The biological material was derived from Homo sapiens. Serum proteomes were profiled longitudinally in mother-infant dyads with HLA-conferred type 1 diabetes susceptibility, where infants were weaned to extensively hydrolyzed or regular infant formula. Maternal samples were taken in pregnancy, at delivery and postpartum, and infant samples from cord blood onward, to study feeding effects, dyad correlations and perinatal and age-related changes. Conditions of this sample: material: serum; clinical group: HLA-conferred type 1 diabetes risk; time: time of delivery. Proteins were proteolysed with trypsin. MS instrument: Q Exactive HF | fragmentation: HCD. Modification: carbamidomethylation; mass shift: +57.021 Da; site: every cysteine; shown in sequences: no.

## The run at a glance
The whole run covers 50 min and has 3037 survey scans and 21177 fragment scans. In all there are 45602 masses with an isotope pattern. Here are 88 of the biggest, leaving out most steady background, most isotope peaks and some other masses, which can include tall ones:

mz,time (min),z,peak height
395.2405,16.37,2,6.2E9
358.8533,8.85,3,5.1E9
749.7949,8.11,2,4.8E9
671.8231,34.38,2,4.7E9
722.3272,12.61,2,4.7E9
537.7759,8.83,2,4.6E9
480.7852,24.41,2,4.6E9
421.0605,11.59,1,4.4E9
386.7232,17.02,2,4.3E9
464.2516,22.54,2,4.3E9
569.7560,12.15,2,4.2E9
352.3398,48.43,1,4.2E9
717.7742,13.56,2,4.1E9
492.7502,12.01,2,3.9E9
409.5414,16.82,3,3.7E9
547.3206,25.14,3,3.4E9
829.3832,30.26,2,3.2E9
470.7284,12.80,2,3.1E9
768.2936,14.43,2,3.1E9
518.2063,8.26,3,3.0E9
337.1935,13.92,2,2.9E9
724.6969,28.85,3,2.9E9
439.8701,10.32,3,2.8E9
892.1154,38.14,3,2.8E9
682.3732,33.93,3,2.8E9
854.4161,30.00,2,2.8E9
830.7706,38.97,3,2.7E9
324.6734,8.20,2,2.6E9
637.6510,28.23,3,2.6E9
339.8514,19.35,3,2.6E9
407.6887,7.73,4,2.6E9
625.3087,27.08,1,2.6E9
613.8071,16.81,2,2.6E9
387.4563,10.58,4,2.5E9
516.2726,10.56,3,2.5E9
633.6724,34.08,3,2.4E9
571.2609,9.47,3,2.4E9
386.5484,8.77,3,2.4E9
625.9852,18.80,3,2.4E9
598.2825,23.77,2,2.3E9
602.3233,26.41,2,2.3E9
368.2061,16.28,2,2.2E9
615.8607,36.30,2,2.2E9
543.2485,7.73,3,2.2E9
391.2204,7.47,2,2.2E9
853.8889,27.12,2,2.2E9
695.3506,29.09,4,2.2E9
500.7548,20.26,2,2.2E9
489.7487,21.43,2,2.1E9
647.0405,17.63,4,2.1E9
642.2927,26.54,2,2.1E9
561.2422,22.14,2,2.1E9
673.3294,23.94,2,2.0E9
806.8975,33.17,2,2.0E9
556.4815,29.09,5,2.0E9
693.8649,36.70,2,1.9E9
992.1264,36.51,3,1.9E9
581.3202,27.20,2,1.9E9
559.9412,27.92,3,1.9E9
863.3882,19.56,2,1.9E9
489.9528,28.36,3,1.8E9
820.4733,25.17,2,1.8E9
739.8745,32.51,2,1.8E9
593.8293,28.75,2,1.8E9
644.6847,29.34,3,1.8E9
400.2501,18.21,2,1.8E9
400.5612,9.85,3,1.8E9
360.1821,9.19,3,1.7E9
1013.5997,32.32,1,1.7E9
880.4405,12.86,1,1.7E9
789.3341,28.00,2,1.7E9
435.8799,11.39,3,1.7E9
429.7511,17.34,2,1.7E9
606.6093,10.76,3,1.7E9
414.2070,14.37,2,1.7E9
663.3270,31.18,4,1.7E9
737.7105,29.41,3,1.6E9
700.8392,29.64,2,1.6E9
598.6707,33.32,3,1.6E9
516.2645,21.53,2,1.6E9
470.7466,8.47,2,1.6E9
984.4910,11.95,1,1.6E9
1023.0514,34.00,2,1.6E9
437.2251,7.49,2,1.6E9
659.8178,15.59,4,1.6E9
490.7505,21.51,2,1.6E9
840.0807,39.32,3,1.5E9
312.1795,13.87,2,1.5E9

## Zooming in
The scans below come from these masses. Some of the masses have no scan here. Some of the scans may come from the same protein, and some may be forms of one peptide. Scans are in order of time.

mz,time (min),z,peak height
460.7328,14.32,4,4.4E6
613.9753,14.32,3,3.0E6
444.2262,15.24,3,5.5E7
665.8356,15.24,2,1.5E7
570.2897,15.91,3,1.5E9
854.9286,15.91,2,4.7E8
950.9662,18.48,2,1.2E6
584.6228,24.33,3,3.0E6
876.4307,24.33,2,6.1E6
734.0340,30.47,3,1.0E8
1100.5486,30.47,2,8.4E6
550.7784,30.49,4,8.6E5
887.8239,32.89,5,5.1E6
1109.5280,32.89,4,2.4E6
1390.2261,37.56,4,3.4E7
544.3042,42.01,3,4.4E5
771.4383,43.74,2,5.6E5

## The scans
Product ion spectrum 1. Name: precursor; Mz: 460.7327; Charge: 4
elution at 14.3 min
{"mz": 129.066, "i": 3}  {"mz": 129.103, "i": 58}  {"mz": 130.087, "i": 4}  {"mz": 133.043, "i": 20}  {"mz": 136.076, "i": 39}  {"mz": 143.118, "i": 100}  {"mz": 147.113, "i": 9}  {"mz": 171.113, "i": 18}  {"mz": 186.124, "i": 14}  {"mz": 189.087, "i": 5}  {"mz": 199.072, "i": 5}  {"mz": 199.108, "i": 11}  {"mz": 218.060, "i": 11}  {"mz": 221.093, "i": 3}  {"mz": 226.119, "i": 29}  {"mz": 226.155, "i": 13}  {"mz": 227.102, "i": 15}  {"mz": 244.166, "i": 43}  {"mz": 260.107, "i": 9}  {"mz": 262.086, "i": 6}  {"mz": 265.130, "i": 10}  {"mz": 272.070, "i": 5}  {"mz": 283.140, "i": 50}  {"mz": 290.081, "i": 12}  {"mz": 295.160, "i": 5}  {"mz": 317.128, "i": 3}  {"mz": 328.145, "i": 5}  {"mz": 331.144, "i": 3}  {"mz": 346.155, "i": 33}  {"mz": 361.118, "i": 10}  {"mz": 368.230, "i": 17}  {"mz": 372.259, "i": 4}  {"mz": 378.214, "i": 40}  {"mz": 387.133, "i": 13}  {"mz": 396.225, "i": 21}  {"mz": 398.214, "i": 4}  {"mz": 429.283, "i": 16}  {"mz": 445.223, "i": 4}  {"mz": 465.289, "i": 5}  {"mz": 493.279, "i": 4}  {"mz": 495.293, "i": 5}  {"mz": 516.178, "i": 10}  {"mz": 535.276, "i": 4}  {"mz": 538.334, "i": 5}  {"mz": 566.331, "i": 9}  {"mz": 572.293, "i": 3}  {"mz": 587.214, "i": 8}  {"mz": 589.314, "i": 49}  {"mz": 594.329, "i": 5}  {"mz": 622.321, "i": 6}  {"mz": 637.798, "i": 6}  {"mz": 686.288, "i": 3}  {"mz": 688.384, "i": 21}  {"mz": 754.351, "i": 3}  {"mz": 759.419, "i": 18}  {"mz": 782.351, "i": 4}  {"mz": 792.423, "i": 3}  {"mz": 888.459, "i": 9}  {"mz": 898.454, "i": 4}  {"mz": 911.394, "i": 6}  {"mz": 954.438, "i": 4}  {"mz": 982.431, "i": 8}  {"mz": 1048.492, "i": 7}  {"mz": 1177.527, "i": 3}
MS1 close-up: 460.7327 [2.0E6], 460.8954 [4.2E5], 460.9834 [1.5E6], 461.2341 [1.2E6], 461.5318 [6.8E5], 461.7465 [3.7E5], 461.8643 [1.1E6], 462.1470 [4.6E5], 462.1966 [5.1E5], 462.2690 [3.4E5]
Best candidate: AVGD[Dehydrated]KLPECEAVCGKPK - highly likely
From: Haptoglobin (HP, P00738) (or a close relative)
Peak annotations:
147.113  y1 +K
244.166  y2 +P
372.259  y3 +K
429.283  y4 +G
589.314  y5 +C
295.160  y5++
688.384  y6 +V
759.419  y7 +A
888.459  y8 +E
1048.492  y9 +C
1177.527  y10 +E
637.798  y11++ +P
171.113  b2 +AV
566.331  b6
792.423  b8 +PE
129.103  y1-H2O
130.087  y1-NH3
226.155  y2-H2O
143.118  a2
538.334  a6
283.140  int(GD[Dehydrated]K)
317.128  int(VCG)
331.144  int(AVC)
346.155  int(CGK)
361.118  int(CEA)
387.133  int(PEC)
396.225  int(GD[Dehydrated]KL)
445.223  int(VCGK)
516.178  int(PECE)
587.214  int(PECEA)
133.043  immonium C(cam)

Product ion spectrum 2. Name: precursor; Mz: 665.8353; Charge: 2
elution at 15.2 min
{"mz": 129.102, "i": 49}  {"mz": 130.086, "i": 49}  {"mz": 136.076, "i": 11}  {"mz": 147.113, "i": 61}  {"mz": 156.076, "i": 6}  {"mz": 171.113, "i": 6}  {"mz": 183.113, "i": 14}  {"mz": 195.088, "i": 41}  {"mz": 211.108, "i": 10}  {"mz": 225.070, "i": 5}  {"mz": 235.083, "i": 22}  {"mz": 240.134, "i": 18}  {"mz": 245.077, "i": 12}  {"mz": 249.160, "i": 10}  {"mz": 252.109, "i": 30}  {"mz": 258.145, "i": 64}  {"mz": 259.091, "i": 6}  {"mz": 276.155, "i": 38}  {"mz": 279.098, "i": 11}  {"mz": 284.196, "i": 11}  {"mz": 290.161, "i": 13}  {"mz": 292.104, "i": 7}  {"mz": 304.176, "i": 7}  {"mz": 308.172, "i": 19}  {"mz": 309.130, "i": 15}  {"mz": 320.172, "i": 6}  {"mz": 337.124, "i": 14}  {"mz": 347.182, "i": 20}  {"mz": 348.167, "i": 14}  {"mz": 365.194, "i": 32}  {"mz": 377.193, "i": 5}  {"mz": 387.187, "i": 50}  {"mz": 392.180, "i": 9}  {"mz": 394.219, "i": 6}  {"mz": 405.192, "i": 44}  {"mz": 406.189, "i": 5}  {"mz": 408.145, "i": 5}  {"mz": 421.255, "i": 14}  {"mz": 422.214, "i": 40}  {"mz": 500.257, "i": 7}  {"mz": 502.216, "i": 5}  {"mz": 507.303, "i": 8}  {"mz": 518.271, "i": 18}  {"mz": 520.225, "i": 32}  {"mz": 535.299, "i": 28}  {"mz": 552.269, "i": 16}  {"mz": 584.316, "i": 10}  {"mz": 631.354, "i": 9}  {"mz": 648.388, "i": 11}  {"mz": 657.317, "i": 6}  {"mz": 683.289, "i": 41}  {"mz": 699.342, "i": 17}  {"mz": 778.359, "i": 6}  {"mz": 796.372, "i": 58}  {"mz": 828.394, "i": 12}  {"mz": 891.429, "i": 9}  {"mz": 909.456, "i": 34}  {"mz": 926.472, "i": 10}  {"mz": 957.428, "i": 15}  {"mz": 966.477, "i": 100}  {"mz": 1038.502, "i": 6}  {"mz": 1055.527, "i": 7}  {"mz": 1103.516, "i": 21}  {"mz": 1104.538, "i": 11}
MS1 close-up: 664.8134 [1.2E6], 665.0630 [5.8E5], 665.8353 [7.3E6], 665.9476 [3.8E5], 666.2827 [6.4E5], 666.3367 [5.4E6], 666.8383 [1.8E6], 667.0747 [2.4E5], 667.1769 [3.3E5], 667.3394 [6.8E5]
Best candidate: INHGILYDEEK - almost certain
From: Complement factor H-related protein 1 (CFHR1, Q03591) (or a close relative)
Peak annotations:
147.113  y1 +K
276.155  y2 +E
520.225  y4 +DE
683.289  y5 +Y
796.372  y6 +L
909.456  y7 +I
966.477  y8 +G
552.269  y9++ +H
365.194  b3 +INH
422.214  b4 +G
535.299  b5 +I
648.388  b6 +L
926.472  b8 +YD
129.102  y1-H2O
130.086  y1-NH3
258.145  y2-H2O
387.187  y3-H2O
502.216  y4-H2O
778.359  y6-H2O
211.108  b2-NH3
347.182  b3-H2O
348.167  b3-NH3
518.271  b5-NH3
631.354  b6-NH3
394.219  a4
507.303  a5
657.317  p-NH3++
171.113  int(GI)
195.088  int(HG)
245.077  int(DE)
252.109  int(NH)
259.091  int(EE)
279.098  int(YD)
284.196  int(GIL)
308.172  int(HGI)
309.130  int(NHG)
392.180  int(LYD)
421.255  int(HGIL)
136.076  immonium Y

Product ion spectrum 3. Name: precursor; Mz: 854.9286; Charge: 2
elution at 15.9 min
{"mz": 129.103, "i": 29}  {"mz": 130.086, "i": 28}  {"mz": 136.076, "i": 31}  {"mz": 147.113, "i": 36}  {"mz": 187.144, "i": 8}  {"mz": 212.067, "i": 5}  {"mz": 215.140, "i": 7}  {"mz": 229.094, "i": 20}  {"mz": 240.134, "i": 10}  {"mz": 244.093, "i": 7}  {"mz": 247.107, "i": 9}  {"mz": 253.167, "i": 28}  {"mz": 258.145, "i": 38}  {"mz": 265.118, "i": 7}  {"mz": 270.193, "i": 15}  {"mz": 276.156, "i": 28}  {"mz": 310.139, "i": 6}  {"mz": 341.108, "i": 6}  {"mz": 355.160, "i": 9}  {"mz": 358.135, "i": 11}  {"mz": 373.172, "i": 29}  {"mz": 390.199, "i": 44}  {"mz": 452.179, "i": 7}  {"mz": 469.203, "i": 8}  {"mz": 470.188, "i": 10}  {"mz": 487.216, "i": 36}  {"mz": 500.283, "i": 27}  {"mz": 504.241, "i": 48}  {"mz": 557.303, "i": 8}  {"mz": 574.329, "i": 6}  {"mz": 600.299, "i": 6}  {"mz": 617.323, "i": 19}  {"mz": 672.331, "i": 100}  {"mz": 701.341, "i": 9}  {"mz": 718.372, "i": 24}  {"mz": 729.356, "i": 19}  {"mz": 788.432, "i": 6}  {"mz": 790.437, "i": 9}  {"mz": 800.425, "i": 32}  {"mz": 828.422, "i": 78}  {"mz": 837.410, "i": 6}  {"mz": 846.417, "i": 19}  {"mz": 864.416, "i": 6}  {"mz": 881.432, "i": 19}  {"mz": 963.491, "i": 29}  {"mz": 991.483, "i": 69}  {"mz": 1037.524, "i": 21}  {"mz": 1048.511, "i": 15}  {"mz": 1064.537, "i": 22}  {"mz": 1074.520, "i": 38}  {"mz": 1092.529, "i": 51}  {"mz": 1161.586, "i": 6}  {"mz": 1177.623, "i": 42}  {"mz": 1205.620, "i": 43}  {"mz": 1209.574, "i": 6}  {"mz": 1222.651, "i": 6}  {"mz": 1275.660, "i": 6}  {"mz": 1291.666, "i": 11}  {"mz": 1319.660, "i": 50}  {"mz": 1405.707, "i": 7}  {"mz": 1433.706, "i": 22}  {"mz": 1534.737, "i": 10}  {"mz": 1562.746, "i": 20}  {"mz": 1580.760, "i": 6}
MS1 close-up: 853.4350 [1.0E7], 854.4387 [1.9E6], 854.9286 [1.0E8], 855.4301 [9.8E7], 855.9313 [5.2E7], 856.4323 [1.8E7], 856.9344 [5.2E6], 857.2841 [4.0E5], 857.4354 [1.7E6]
Best candidate: LRTEGDGVYTLNNEK - almost certain
From: Haptoglobin (HP, P00738)
Peak annotations:
147.113  y1 +K
276.156  y2 +E
390.199  y3 +N
504.241  y4 +N
617.323  y5 +L
718.372  y6 +T
881.432  y7 +Y
1037.524  y9 +GV
1209.574  y11 +GD
270.193  b2 +LR
500.283  b4 +TE
557.303  b5 +G
672.331  b6 +D
729.356  b7 +G
828.422  b8 +V
991.483  b9 +Y
1092.529  b10 +T
1205.620  b11 +L
1319.660  b12 +N
1433.706  b13 +N
1562.746  b14 +E
129.103  y1-H2O
130.086  y1-NH3
258.145  y2-H2O
373.172  y3-NH3
487.216  y4-NH3
600.299  y5-NH3
701.341  y6-NH3
864.416  y7-NH3
963.491  y8-NH3
253.167  b2-NH3
1074.520  b10-H2O
800.425  a8
1064.537  a10
1177.623  a11
1291.666  a12
1405.707  a13
846.417  p-NH3++
187.144  int(TL-CO)
215.140  int(TL)
229.094  int(NN)
244.093  int(NE)
247.107  int(YT-H2O)
265.118  int(YT)
358.135  int(NNE)
136.076  immonium Y

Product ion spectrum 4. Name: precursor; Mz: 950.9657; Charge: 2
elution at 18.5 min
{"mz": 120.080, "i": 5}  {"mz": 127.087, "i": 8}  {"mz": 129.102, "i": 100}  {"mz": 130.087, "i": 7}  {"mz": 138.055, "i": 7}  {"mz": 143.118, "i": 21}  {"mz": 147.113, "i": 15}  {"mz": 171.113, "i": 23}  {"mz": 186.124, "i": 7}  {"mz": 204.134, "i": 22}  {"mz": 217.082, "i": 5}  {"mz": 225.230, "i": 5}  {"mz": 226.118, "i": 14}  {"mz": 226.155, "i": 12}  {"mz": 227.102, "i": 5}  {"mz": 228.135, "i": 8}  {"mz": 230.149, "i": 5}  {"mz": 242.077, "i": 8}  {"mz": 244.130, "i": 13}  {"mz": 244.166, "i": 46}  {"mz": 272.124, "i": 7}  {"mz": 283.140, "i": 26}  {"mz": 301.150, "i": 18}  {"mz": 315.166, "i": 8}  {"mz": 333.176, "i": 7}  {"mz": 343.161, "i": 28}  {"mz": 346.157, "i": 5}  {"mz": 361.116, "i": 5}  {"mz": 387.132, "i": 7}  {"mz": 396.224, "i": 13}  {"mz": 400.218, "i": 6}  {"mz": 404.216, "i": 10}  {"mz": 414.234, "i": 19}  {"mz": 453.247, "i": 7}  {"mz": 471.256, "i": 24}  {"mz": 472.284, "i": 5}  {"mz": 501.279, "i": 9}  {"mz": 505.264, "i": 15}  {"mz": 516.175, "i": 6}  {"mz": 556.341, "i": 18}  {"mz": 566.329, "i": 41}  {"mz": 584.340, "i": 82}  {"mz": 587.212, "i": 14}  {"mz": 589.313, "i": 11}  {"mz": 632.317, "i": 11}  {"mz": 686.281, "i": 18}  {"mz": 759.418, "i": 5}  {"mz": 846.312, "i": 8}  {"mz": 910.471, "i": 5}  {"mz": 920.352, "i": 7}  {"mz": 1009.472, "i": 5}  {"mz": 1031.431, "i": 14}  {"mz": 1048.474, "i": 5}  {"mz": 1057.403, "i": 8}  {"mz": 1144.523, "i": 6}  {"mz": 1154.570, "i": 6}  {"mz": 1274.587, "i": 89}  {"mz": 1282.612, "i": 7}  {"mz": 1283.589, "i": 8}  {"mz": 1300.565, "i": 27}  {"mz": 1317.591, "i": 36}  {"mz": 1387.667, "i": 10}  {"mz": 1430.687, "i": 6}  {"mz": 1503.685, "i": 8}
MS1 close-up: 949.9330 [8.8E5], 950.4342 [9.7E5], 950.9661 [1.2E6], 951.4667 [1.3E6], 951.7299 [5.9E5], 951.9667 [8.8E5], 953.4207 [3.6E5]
Best candidate: AVGDKLPECEAVCGK[Carbamyl]PK - less likely
From: Haptoglobin (HP, P00738) (or a close relative), if the peptide is right
Peak annotations:
147.113  y1 +K
244.166  y2 +P
472.284  y4 +GK[Carbamyl]
632.317  y5 +C
1317.591  y11
1430.687  y12 +L
171.113  b2 +AV
228.135  b3 +G
343.161  b4 +D
471.256  b5 +K
584.340  b6 +L
129.102  y1-H2O
130.087  y1-NH3
226.155  y2-H2O
1300.565  y11-NH3
453.247  b5-H2O
566.329  b6-H2O
143.118  a2
315.166  a4
272.124  int(VGD)
301.150  int(GDK)
361.116  int(CEA)
387.132  int(PEC)
400.218  int(VGDK)
414.234  int(GDKL)
516.175  int(PECE)
587.212  int(PECEA)
686.281  int(PECEAV)

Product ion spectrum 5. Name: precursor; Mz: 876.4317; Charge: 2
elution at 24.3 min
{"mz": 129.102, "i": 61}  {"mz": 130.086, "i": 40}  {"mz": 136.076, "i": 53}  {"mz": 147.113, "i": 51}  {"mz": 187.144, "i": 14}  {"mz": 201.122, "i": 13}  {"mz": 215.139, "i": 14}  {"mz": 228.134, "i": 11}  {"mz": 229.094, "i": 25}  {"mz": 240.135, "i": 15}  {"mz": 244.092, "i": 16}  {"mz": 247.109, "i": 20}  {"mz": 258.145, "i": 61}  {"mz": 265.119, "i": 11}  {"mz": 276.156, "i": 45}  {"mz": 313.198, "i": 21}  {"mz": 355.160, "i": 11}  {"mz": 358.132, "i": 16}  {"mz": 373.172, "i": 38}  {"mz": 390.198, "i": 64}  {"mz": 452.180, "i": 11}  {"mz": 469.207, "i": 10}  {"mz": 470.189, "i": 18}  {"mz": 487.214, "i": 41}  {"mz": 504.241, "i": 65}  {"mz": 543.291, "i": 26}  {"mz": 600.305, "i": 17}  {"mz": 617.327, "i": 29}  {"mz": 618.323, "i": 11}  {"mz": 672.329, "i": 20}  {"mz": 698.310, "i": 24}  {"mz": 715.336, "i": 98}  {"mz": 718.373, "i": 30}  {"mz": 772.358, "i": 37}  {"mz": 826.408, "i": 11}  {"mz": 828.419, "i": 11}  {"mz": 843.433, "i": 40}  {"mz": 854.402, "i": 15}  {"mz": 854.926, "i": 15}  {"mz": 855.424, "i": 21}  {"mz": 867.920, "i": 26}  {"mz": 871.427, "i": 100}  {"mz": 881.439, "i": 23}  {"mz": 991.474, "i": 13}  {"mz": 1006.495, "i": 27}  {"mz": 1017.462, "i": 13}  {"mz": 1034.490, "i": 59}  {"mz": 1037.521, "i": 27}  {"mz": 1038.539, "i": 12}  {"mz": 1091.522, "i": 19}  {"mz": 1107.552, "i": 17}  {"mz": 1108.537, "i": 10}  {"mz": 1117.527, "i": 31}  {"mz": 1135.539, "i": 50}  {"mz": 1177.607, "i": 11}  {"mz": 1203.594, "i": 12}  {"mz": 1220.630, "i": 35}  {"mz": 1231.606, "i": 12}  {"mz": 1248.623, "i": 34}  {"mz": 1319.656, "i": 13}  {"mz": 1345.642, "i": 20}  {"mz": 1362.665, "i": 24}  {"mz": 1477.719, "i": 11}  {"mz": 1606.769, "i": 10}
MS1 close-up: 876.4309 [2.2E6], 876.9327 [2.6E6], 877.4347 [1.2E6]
Against scan 3, the neutral mass is about 43.01 Da heavier. Shared peaks include scan 3's y1, y2, y3, y4, y5, y6, y7 and y9. Moved by the same mass: that scan's b2 to 313.198, b4 to 543.291, b5 to 600.305, b6 to 715.336, b7 to 772.358.
Best candidate: [Carbamyl]-LRTEGDGVYTLNNEK - highly likely
From: Haptoglobin (HP, P00738)
Peak annotations:
147.113  y1 +K
276.156  y2 +E
390.198  y3 +N
504.241  y4 +N
617.327  y5 +L
718.373  y6 +T
881.439  y7 +Y
1037.521  y9 +GV
313.198  b2 +[Carbamyl]-LR
543.291  b4 +TE
600.305  b5 +G
715.336  b6 +D
772.358  b7 +G
871.427  b8 +V
1034.490  b9 +Y
1135.539  b10 +T
1248.623  b11 +L
1362.665  b12 +N
130.086  y1-NH3
258.145  y2-H2O
373.172  y3-NH3
487.214  y4-NH3
698.310  b6-NH3
854.402  b8-NH3
1017.462  b9-NH3
1117.527  b10-H2O
1231.606  b11-NH3
1345.642  b12-NH3
129.102  a1
843.433  a8
1006.495  a9
1220.630  a11
867.920  p-NH3++
187.144  int(TL-CO)
215.139  int(TL)
228.134  int(LN)
229.094  int(NN)
244.092  int(NE)
247.109  int(YT-H2O)
265.119  int(YT)
136.076  immonium Y

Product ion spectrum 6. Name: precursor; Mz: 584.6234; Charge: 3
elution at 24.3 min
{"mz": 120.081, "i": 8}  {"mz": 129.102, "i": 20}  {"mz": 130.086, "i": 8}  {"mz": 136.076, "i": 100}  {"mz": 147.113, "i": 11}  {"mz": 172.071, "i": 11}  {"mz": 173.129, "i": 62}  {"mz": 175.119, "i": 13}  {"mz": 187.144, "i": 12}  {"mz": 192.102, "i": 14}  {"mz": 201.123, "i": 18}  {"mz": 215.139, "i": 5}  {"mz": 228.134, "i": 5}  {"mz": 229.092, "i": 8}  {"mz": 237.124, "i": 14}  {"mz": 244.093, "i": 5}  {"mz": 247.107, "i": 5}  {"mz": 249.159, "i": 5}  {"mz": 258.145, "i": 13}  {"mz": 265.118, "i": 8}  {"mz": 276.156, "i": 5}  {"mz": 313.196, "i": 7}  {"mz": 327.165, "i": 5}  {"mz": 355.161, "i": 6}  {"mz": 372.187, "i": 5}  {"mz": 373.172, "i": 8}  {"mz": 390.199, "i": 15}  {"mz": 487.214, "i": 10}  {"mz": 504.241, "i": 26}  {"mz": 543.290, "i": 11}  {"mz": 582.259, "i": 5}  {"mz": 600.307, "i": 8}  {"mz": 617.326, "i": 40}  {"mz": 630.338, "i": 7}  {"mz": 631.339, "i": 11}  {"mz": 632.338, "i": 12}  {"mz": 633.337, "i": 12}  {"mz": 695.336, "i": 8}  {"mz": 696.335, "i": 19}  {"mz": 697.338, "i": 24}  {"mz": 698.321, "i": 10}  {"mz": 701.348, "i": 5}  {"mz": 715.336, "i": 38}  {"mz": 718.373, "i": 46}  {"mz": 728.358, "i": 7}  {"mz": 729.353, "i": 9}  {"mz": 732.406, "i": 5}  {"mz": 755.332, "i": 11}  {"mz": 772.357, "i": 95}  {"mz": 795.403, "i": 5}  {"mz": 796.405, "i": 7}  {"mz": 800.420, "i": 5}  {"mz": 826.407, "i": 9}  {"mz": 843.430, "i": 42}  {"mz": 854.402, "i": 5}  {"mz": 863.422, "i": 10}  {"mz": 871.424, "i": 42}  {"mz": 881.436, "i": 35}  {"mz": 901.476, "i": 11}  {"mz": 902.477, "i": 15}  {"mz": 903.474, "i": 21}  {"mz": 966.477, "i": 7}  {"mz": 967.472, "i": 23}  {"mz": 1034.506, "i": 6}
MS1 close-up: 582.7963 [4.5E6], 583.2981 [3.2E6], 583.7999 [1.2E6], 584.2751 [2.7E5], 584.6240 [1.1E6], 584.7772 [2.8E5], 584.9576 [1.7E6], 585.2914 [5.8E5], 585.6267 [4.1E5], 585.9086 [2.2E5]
Same neutral mass as scan 5, at another charge and at about the same time. Recurring here: scan 5's b8, y1, y2, y3, y4, y5, y6 and y7.
Best candidate: [Carbamyl]-LRTEGDGVYTLNNEK - more likely than not
From: Haptoglobin (HP, P00738), if the peptide is right
Peak annotations:
147.113  y1 +K
276.156  y2 +E
390.199  y3 +N
504.241  y4 +N
617.326  y5 +L
718.373  y6 +T
881.436  y7 +Y
313.196  b2 +[Carbamyl]-LR
543.290  b4 +TE
600.307  b5 +G
715.336  b6 +D
772.357  b7 +G
871.424  b8 +V
130.086  y1-NH3
258.145  y2-H2O
372.187  y3-H2O
373.172  y3-NH3
487.214  y4-NH3
701.348  y6-NH3
863.422  y7-H2O
755.332  b7-NH3
854.402  b8-NH3
129.102  a1
843.430  a8
187.144  int(TL-CO)
215.139  int(TL)
228.134  int(LN)
229.092  int(NN)
237.124  int(YT-CO)
244.093  int(NE)
247.107  int(YT-H2O)
265.118  int(YT)
136.076  immonium Y

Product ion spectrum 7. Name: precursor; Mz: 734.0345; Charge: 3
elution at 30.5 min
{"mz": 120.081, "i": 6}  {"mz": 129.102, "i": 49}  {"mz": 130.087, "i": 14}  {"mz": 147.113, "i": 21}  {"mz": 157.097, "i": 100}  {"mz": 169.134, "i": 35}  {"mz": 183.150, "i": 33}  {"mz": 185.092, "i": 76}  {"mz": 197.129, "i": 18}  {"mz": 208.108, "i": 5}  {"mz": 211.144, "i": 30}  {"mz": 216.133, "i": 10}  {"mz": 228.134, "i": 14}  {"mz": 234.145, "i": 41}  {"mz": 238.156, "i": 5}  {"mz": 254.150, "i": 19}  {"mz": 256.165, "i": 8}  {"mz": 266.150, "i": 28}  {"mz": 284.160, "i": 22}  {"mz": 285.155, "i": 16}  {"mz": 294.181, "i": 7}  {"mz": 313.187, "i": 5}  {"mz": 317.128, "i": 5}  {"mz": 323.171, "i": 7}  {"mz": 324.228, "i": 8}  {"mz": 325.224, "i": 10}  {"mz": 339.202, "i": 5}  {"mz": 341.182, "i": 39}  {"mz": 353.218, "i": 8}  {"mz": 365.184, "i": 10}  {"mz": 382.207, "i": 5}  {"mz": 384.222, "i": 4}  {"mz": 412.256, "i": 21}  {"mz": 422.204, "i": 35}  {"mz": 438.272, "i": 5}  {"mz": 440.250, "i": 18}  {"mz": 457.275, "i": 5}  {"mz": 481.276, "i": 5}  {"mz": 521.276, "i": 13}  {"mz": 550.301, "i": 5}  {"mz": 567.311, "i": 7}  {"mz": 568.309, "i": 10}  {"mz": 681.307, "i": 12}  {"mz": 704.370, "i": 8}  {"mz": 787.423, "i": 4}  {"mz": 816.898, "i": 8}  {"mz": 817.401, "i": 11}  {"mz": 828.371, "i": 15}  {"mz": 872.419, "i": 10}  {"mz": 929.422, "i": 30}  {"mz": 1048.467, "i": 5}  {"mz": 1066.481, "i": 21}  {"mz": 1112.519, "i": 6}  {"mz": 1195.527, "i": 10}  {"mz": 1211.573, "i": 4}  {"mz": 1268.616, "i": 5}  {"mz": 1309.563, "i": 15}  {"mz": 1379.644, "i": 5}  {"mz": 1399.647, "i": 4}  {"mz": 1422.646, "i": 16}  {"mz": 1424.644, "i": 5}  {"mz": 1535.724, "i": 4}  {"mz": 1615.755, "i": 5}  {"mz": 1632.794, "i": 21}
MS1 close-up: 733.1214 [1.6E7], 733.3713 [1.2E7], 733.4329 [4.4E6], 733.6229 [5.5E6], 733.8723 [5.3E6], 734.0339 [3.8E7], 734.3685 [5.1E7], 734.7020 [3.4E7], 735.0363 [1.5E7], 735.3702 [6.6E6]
Best candidate: SPVGVQPILNEHTFCVGMSK - almost certain
From: Haptoglobin-related protein (HPR, P00739)
Peak annotations:
147.113  y1 +K
234.145  y2 +S
365.184  y3 +M
422.204  y4 +G
521.276  y5 +V
681.307  y6 +C
828.371  y7 +F
929.422  y8 +T
1066.481  y9 +H
1195.527  y10 +E
1309.563  y11 +N
1422.646  y12 +L
1535.724  y13 +I
1632.794  y14 +P
816.898  y14++
185.092  b2 +SP
284.160  b3 +V
341.182  b4 +G
440.250  b5 +V
568.309  b6 +Q
129.102  y1-H2O
130.087  y1-NH3
216.133  y2-H2O
1048.467  y9-H2O
1615.755  y14-NH3
872.419  y15-NH3++
266.150  b3-H2O
323.171  b4-H2O
550.301  b6-H2O
157.097  a2
256.165  a3
313.187  a4
412.256  a5
169.134  int(PV-CO)
183.150  int(PI-CO)
197.129  int(PV)
211.144  int(PI)
228.134  int(VQ)
254.150  int(PVG)
285.155  int(GVQ)
317.128  int(CVG)
324.228  int(PIL)
339.202  int(QPI)
353.218  int(PVGV)
382.207  int(GVQP)
384.222  int(VGVQ)
438.272  int(VQPI)
481.276  int(PVGVQ)
567.311  int(PILNE)
704.370  int(PILNEH)
120.081  immonium F
817.401  y14++ M+1

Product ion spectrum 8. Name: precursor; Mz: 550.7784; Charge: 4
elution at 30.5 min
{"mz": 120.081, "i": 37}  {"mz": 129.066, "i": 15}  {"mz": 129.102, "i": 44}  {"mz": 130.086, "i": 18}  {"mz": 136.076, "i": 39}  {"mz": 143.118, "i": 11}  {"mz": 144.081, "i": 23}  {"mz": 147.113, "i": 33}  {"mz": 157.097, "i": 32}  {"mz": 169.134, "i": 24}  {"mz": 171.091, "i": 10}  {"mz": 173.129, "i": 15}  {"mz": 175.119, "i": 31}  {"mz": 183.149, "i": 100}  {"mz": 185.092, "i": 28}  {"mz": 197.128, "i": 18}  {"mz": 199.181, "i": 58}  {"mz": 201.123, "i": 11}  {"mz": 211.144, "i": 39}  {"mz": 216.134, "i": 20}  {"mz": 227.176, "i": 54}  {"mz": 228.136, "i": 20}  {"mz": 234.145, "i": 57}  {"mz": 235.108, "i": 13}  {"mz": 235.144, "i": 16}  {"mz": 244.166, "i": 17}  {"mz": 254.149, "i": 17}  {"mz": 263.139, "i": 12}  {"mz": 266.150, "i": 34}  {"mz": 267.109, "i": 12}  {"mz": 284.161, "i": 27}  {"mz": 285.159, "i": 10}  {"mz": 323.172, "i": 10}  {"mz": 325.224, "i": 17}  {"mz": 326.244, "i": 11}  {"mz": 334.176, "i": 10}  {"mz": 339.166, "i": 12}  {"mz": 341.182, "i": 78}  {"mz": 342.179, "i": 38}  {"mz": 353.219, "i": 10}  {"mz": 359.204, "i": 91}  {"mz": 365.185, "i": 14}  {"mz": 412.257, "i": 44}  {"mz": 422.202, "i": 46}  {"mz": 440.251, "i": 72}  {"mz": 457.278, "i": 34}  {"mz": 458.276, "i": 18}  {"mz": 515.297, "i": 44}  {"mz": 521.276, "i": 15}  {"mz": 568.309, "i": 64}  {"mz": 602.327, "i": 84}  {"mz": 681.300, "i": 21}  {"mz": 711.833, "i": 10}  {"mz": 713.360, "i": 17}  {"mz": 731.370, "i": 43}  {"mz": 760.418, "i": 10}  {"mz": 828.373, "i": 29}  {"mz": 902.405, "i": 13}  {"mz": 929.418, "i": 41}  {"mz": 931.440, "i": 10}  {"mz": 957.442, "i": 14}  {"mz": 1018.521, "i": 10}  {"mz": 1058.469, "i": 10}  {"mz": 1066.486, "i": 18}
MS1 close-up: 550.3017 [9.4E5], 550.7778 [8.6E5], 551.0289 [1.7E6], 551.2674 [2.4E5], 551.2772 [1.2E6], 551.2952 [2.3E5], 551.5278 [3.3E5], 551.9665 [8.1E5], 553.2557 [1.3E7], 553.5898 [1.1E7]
The same neutral mass as scan 7, at another charge and at about the same time. Recurring here: that scan's y1, y2, y3, y5, y6, y7, y8 and y9.
Best candidate: SPVGVQPILNEHTFCVGMSK - almost certain
From: Haptoglobin-related protein (HPR, P00739)
Peak annotations:
147.113  y1 +K
234.145  y2 +S
365.185  y3 +M
521.276  y5 +VG
681.300  y6 +C
828.373  y7 +F
929.418  y8 +T
1066.486  y9 +H
711.833  y12++ +LNE
185.092  b2 +SP
284.161  b3 +V
341.182  b4 +G
440.251  b5 +V
568.309  b6 +Q
129.102  y1-H2O
130.086  y1-NH3
216.134  y2-H2O
266.150  b3-H2O
323.172  b4-H2O
157.097  a2
412.257  a5
254.149  int(PVG)
353.219  int(PVGV)
120.081  immonium F

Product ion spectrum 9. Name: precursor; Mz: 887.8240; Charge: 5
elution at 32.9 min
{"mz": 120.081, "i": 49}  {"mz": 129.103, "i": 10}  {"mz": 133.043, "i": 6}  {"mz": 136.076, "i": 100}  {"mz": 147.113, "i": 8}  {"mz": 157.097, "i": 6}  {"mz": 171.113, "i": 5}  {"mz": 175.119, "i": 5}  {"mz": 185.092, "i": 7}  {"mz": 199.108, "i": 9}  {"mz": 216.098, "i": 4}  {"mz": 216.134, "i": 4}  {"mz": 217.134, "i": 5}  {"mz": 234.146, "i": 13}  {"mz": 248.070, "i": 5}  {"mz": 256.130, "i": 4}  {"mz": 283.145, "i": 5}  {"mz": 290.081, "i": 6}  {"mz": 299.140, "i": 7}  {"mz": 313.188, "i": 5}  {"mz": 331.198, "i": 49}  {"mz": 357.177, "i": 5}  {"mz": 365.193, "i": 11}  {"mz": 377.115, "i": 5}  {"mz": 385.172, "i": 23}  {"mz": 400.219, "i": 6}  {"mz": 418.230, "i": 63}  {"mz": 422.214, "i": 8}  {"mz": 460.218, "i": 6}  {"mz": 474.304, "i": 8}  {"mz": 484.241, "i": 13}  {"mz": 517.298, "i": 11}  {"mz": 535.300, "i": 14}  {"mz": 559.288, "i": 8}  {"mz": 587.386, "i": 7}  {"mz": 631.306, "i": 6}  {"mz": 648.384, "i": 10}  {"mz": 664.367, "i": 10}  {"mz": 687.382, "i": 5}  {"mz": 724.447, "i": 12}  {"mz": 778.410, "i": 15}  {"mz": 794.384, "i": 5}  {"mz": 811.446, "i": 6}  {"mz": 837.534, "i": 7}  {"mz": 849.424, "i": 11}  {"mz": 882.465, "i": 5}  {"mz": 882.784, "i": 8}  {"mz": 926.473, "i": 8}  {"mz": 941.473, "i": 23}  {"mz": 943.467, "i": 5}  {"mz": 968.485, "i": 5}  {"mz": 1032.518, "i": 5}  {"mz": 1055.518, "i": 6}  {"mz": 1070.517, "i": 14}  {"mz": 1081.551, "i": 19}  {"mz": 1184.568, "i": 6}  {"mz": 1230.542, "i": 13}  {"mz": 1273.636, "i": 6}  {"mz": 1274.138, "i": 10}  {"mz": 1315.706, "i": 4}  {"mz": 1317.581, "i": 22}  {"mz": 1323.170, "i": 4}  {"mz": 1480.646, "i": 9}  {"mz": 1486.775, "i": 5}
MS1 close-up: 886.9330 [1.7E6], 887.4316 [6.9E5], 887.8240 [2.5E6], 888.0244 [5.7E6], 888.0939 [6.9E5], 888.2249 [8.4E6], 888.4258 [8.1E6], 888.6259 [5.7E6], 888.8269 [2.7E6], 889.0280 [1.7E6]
Against scan 2, this peptide measures about 3104.43 Da heavier. The peaks in common include that scan's b3, b4, b5, b6, b8 and y1.
Best candidate: INHGILYDEEKYKPFSQVPTGEVFYYSCEYNFVSPSK - almost certain
From: Complement factor H-related protein 1 (CFHR1, Q03591) (or a close relative)
Peak annotations:
147.113  y1 +K
234.146  y2 +S
331.198  y3 +P
418.230  y4 +S
517.298  y5 +V
664.367  y6 +F
778.410  y7 +N
941.473  y8 +Y
1070.517  y9 +E
1230.542  y10 +C
1317.581  y11 +S
1480.646  y12 +Y
365.193  b3 +INH
422.214  b4 +G
535.300  b5 +I
648.384  b6 +L
811.446  b7 +Y
926.473  b8 +D
1055.518  b9 +E
1184.568  b10 +E
1081.551  b18++
1273.636  b22++
849.424  b22+++
1323.170  b23++ +V
129.103  y1-H2O
216.134  y2-H2O
313.188  y3-H2O
157.097  y3-H2O++
400.219  y4-H2O
171.113  int(GI)
185.092  int(SP)
199.108  int(PT)
216.098  int(SQ)
248.070  int(SC)
256.130  int(PTG)
290.081  int(CE)
377.115  int(SCE)
385.172  int(PTGE)
460.218  int(PFSQ)
484.241  int(PTGEV)
559.288  int(PFSQV)
631.306  int(PTGEVF)
120.081  immonium F
133.043  immonium C(cam)
136.076  immonium Y
1274.138  b22++ M+1

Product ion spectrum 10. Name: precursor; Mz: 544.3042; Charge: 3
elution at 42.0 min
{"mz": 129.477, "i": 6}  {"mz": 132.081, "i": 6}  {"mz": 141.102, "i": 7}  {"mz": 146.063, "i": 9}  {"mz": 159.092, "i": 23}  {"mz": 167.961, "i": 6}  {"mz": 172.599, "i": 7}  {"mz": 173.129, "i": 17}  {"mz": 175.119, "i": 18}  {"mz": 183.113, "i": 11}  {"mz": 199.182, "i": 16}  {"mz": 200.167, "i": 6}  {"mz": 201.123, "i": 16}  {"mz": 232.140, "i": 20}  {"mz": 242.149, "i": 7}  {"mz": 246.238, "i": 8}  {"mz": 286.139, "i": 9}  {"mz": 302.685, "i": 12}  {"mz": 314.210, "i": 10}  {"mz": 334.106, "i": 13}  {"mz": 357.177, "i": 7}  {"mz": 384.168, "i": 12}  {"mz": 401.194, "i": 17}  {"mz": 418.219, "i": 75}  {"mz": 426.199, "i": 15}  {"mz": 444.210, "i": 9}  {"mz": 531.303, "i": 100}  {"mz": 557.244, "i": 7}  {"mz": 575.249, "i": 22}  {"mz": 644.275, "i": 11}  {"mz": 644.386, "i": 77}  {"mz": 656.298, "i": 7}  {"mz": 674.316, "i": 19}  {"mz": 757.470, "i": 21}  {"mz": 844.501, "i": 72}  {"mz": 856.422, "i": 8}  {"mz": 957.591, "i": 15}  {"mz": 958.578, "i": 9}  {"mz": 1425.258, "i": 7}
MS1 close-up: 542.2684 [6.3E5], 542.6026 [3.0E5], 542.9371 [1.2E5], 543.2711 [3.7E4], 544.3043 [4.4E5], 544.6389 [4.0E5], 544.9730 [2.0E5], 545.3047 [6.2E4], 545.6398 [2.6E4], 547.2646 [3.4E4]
Best candidate: MSDLGAVISLLLWGR - almost certain
From: Haptoglobin-related protein (HPR, P00739)
Peak annotations:
175.119  y1 +R
232.140  y2 +G
418.219  y3 +W
531.303  y4 +L
644.386  y5 +L
757.470  y6 +L
844.501  y7 +S
957.591  y8 +I
334.106  b3 +MSD
575.249  b6 +LGA
674.316  b7 +V
401.194  y3-NH3
557.244  b6-H2O
856.422  b9-H2O
173.129  int(IS-CO)
183.113  int(IS-H2O)
201.123  int(IS)
242.149  int(LGA)
286.139  int(DLG)
357.177  int(DLGA)
159.092  immonium W

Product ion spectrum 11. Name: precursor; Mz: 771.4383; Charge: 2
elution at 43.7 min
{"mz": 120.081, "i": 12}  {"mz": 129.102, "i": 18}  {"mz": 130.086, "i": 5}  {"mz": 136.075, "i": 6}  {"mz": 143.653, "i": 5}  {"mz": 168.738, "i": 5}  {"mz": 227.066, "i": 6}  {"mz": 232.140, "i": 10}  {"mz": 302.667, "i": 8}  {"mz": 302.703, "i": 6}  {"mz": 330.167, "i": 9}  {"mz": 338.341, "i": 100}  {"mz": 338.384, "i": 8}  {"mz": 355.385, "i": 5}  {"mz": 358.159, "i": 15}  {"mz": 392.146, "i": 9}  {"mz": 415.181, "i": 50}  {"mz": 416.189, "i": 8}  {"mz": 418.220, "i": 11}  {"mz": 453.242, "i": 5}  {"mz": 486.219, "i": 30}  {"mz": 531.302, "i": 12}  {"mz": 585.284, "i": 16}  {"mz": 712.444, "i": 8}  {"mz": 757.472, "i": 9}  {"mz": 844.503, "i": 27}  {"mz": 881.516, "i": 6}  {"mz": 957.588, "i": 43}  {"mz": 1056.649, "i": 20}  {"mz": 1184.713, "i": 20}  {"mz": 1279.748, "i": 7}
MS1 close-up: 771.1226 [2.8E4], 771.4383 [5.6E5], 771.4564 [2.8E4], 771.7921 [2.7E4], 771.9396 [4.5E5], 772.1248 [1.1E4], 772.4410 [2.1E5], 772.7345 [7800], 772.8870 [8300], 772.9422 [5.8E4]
Relative to scan 10, the neutral mass is about 89.03 Da lighter. The peaks in common include scan 10's y2, y3, y4, y6, y7 and y8. Shifted by that mass: that scan's b6 to 486.219 (b5 here), b7 to 585.284 (b6 here).
Best candidate: [Acetyl]-SDLGAVISLLLWGR - almost certain
From: Haptoglobin-related protein (HPR, P00739)
Peak annotations:
232.140  y2 +GR
418.220  y3 +W
531.302  y4 +L
757.472  y6 +LL
844.503  y7 +S
957.588  y8 +I
1056.649  y9 +V
1184.713  y11 +GA
358.159  b3 +[Acetyl]-SDL
415.181  b4 +G
486.219  b5 +A
585.284  b6 +V
227.066  b2-H2O
330.167  a3

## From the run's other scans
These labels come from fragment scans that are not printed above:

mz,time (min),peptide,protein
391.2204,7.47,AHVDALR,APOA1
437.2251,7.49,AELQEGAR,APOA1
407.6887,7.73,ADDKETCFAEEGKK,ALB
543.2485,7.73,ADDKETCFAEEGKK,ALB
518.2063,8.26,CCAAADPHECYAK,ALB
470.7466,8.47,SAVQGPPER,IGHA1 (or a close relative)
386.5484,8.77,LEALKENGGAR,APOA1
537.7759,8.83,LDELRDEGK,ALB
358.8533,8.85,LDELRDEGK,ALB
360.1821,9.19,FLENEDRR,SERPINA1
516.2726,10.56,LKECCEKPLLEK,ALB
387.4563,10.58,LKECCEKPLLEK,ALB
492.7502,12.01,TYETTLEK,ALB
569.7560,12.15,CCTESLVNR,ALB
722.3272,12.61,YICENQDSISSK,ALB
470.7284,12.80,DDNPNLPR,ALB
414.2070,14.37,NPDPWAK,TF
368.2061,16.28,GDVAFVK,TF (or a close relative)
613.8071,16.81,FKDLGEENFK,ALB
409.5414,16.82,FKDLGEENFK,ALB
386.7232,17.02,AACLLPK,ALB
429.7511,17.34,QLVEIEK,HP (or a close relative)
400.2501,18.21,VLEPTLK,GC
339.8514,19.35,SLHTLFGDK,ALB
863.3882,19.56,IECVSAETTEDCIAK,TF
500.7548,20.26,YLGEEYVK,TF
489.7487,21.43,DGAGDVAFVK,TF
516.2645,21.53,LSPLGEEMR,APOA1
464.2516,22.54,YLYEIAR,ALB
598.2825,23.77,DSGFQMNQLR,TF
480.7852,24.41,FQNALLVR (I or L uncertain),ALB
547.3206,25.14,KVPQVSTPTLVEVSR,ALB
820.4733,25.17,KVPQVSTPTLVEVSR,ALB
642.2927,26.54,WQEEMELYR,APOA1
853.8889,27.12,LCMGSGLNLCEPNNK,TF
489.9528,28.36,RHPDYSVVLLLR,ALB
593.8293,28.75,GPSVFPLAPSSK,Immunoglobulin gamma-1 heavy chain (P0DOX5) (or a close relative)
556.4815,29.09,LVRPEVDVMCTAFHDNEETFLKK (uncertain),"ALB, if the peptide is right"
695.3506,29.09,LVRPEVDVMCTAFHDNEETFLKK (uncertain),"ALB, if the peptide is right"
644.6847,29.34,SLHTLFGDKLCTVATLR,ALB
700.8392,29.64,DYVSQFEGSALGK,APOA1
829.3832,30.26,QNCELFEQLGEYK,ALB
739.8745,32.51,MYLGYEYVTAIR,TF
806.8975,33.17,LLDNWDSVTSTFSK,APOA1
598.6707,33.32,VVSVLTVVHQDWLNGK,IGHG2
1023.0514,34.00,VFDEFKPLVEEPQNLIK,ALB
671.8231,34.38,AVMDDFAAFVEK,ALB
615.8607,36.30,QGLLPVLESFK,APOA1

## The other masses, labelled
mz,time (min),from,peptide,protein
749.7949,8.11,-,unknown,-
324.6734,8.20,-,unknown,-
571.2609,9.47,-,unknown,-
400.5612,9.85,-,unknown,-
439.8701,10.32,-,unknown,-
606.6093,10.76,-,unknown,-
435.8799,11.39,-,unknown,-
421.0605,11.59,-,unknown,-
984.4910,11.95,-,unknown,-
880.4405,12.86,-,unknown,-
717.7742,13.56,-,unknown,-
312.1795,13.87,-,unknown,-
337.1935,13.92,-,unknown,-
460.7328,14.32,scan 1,AVGD[Dehydrated]KLPECEAVCGKPK,HP (or a close relative)
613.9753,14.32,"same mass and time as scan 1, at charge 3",AVGD[Dehydrated]KLPECEAVCGKPK,HP (or a close relative)
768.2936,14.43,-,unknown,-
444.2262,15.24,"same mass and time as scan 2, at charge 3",INHGILYDEEK,CFHR1 (or a close relative)
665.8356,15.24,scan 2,INHGILYDEEK,CFHR1 (or a close relative)
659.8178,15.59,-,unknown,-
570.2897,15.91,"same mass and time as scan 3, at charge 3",LRTEGDGVYTLNNEK,HP
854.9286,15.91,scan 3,LRTEGDGVYTLNNEK,HP
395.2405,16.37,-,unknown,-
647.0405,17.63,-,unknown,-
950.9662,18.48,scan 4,AVGDKLPECEAVCGK[Carbamyl]PK (only a guess),"HP (or a close relative), if the peptide is right"
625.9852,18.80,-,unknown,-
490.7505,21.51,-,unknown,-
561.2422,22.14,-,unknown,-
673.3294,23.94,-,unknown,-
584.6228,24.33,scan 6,[Carbamyl]-LRTEGDGVYTLNNEK (uncertain),"HP, if the peptide is right"
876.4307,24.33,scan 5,[Carbamyl]-LRTEGDGVYTLNNEK,HP
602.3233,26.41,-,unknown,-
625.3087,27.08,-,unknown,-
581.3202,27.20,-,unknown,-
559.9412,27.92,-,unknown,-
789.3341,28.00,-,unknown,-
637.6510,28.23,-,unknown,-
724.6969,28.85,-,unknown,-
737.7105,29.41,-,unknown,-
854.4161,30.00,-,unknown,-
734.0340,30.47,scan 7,SPVGVQPILNEHTFCVGMSK,HPR
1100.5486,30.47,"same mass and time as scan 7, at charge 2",SPVGVQPILNEHTFCVGMSK,HPR
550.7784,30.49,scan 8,SPVGVQPILNEHTFCVGMSK,HPR
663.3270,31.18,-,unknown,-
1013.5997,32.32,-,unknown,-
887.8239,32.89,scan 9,INHGILYDEEKYKPFSQVPTGEVFYYSCEYNFVSPSK,CFHR1 (or a close relative)
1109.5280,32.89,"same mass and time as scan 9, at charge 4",INHGILYDEEKYKPFSQVPTGEVFYYSCEYNFVSPSK,CFHR1 (or a close relative)
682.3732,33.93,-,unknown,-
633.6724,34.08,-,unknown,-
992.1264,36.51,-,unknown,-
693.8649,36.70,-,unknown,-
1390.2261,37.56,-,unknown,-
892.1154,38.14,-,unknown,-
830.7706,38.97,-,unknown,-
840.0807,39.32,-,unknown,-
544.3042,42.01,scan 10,MSDLGAVISLLLWGR,HPR
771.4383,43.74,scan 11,[Acetyl]-SDLGAVISLLLWGR,HPR
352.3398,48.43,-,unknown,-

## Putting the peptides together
- Scans 1, 3 and 5: 2 peptides of Haptoglobin (HP, P00738). These scans cover residues 117-131 and 137-153 of its 406 residues. 1 of the peptides could also come from a close relative. Scans 4 and 6 may belong here too.
- Scans 2 and 9: 2 peptides of Complement factor H-related protein 1 (CFHR1, Q03591). These scans cover residues 28-64 of its 330 residues. Each could also come from a close relative.
- Scans 7, 8, 10 and 11: 3 peptides of Haptoglobin-related protein (HPR, P00739). These scans cover residues 1-15 and 268-287 of its 348 residues.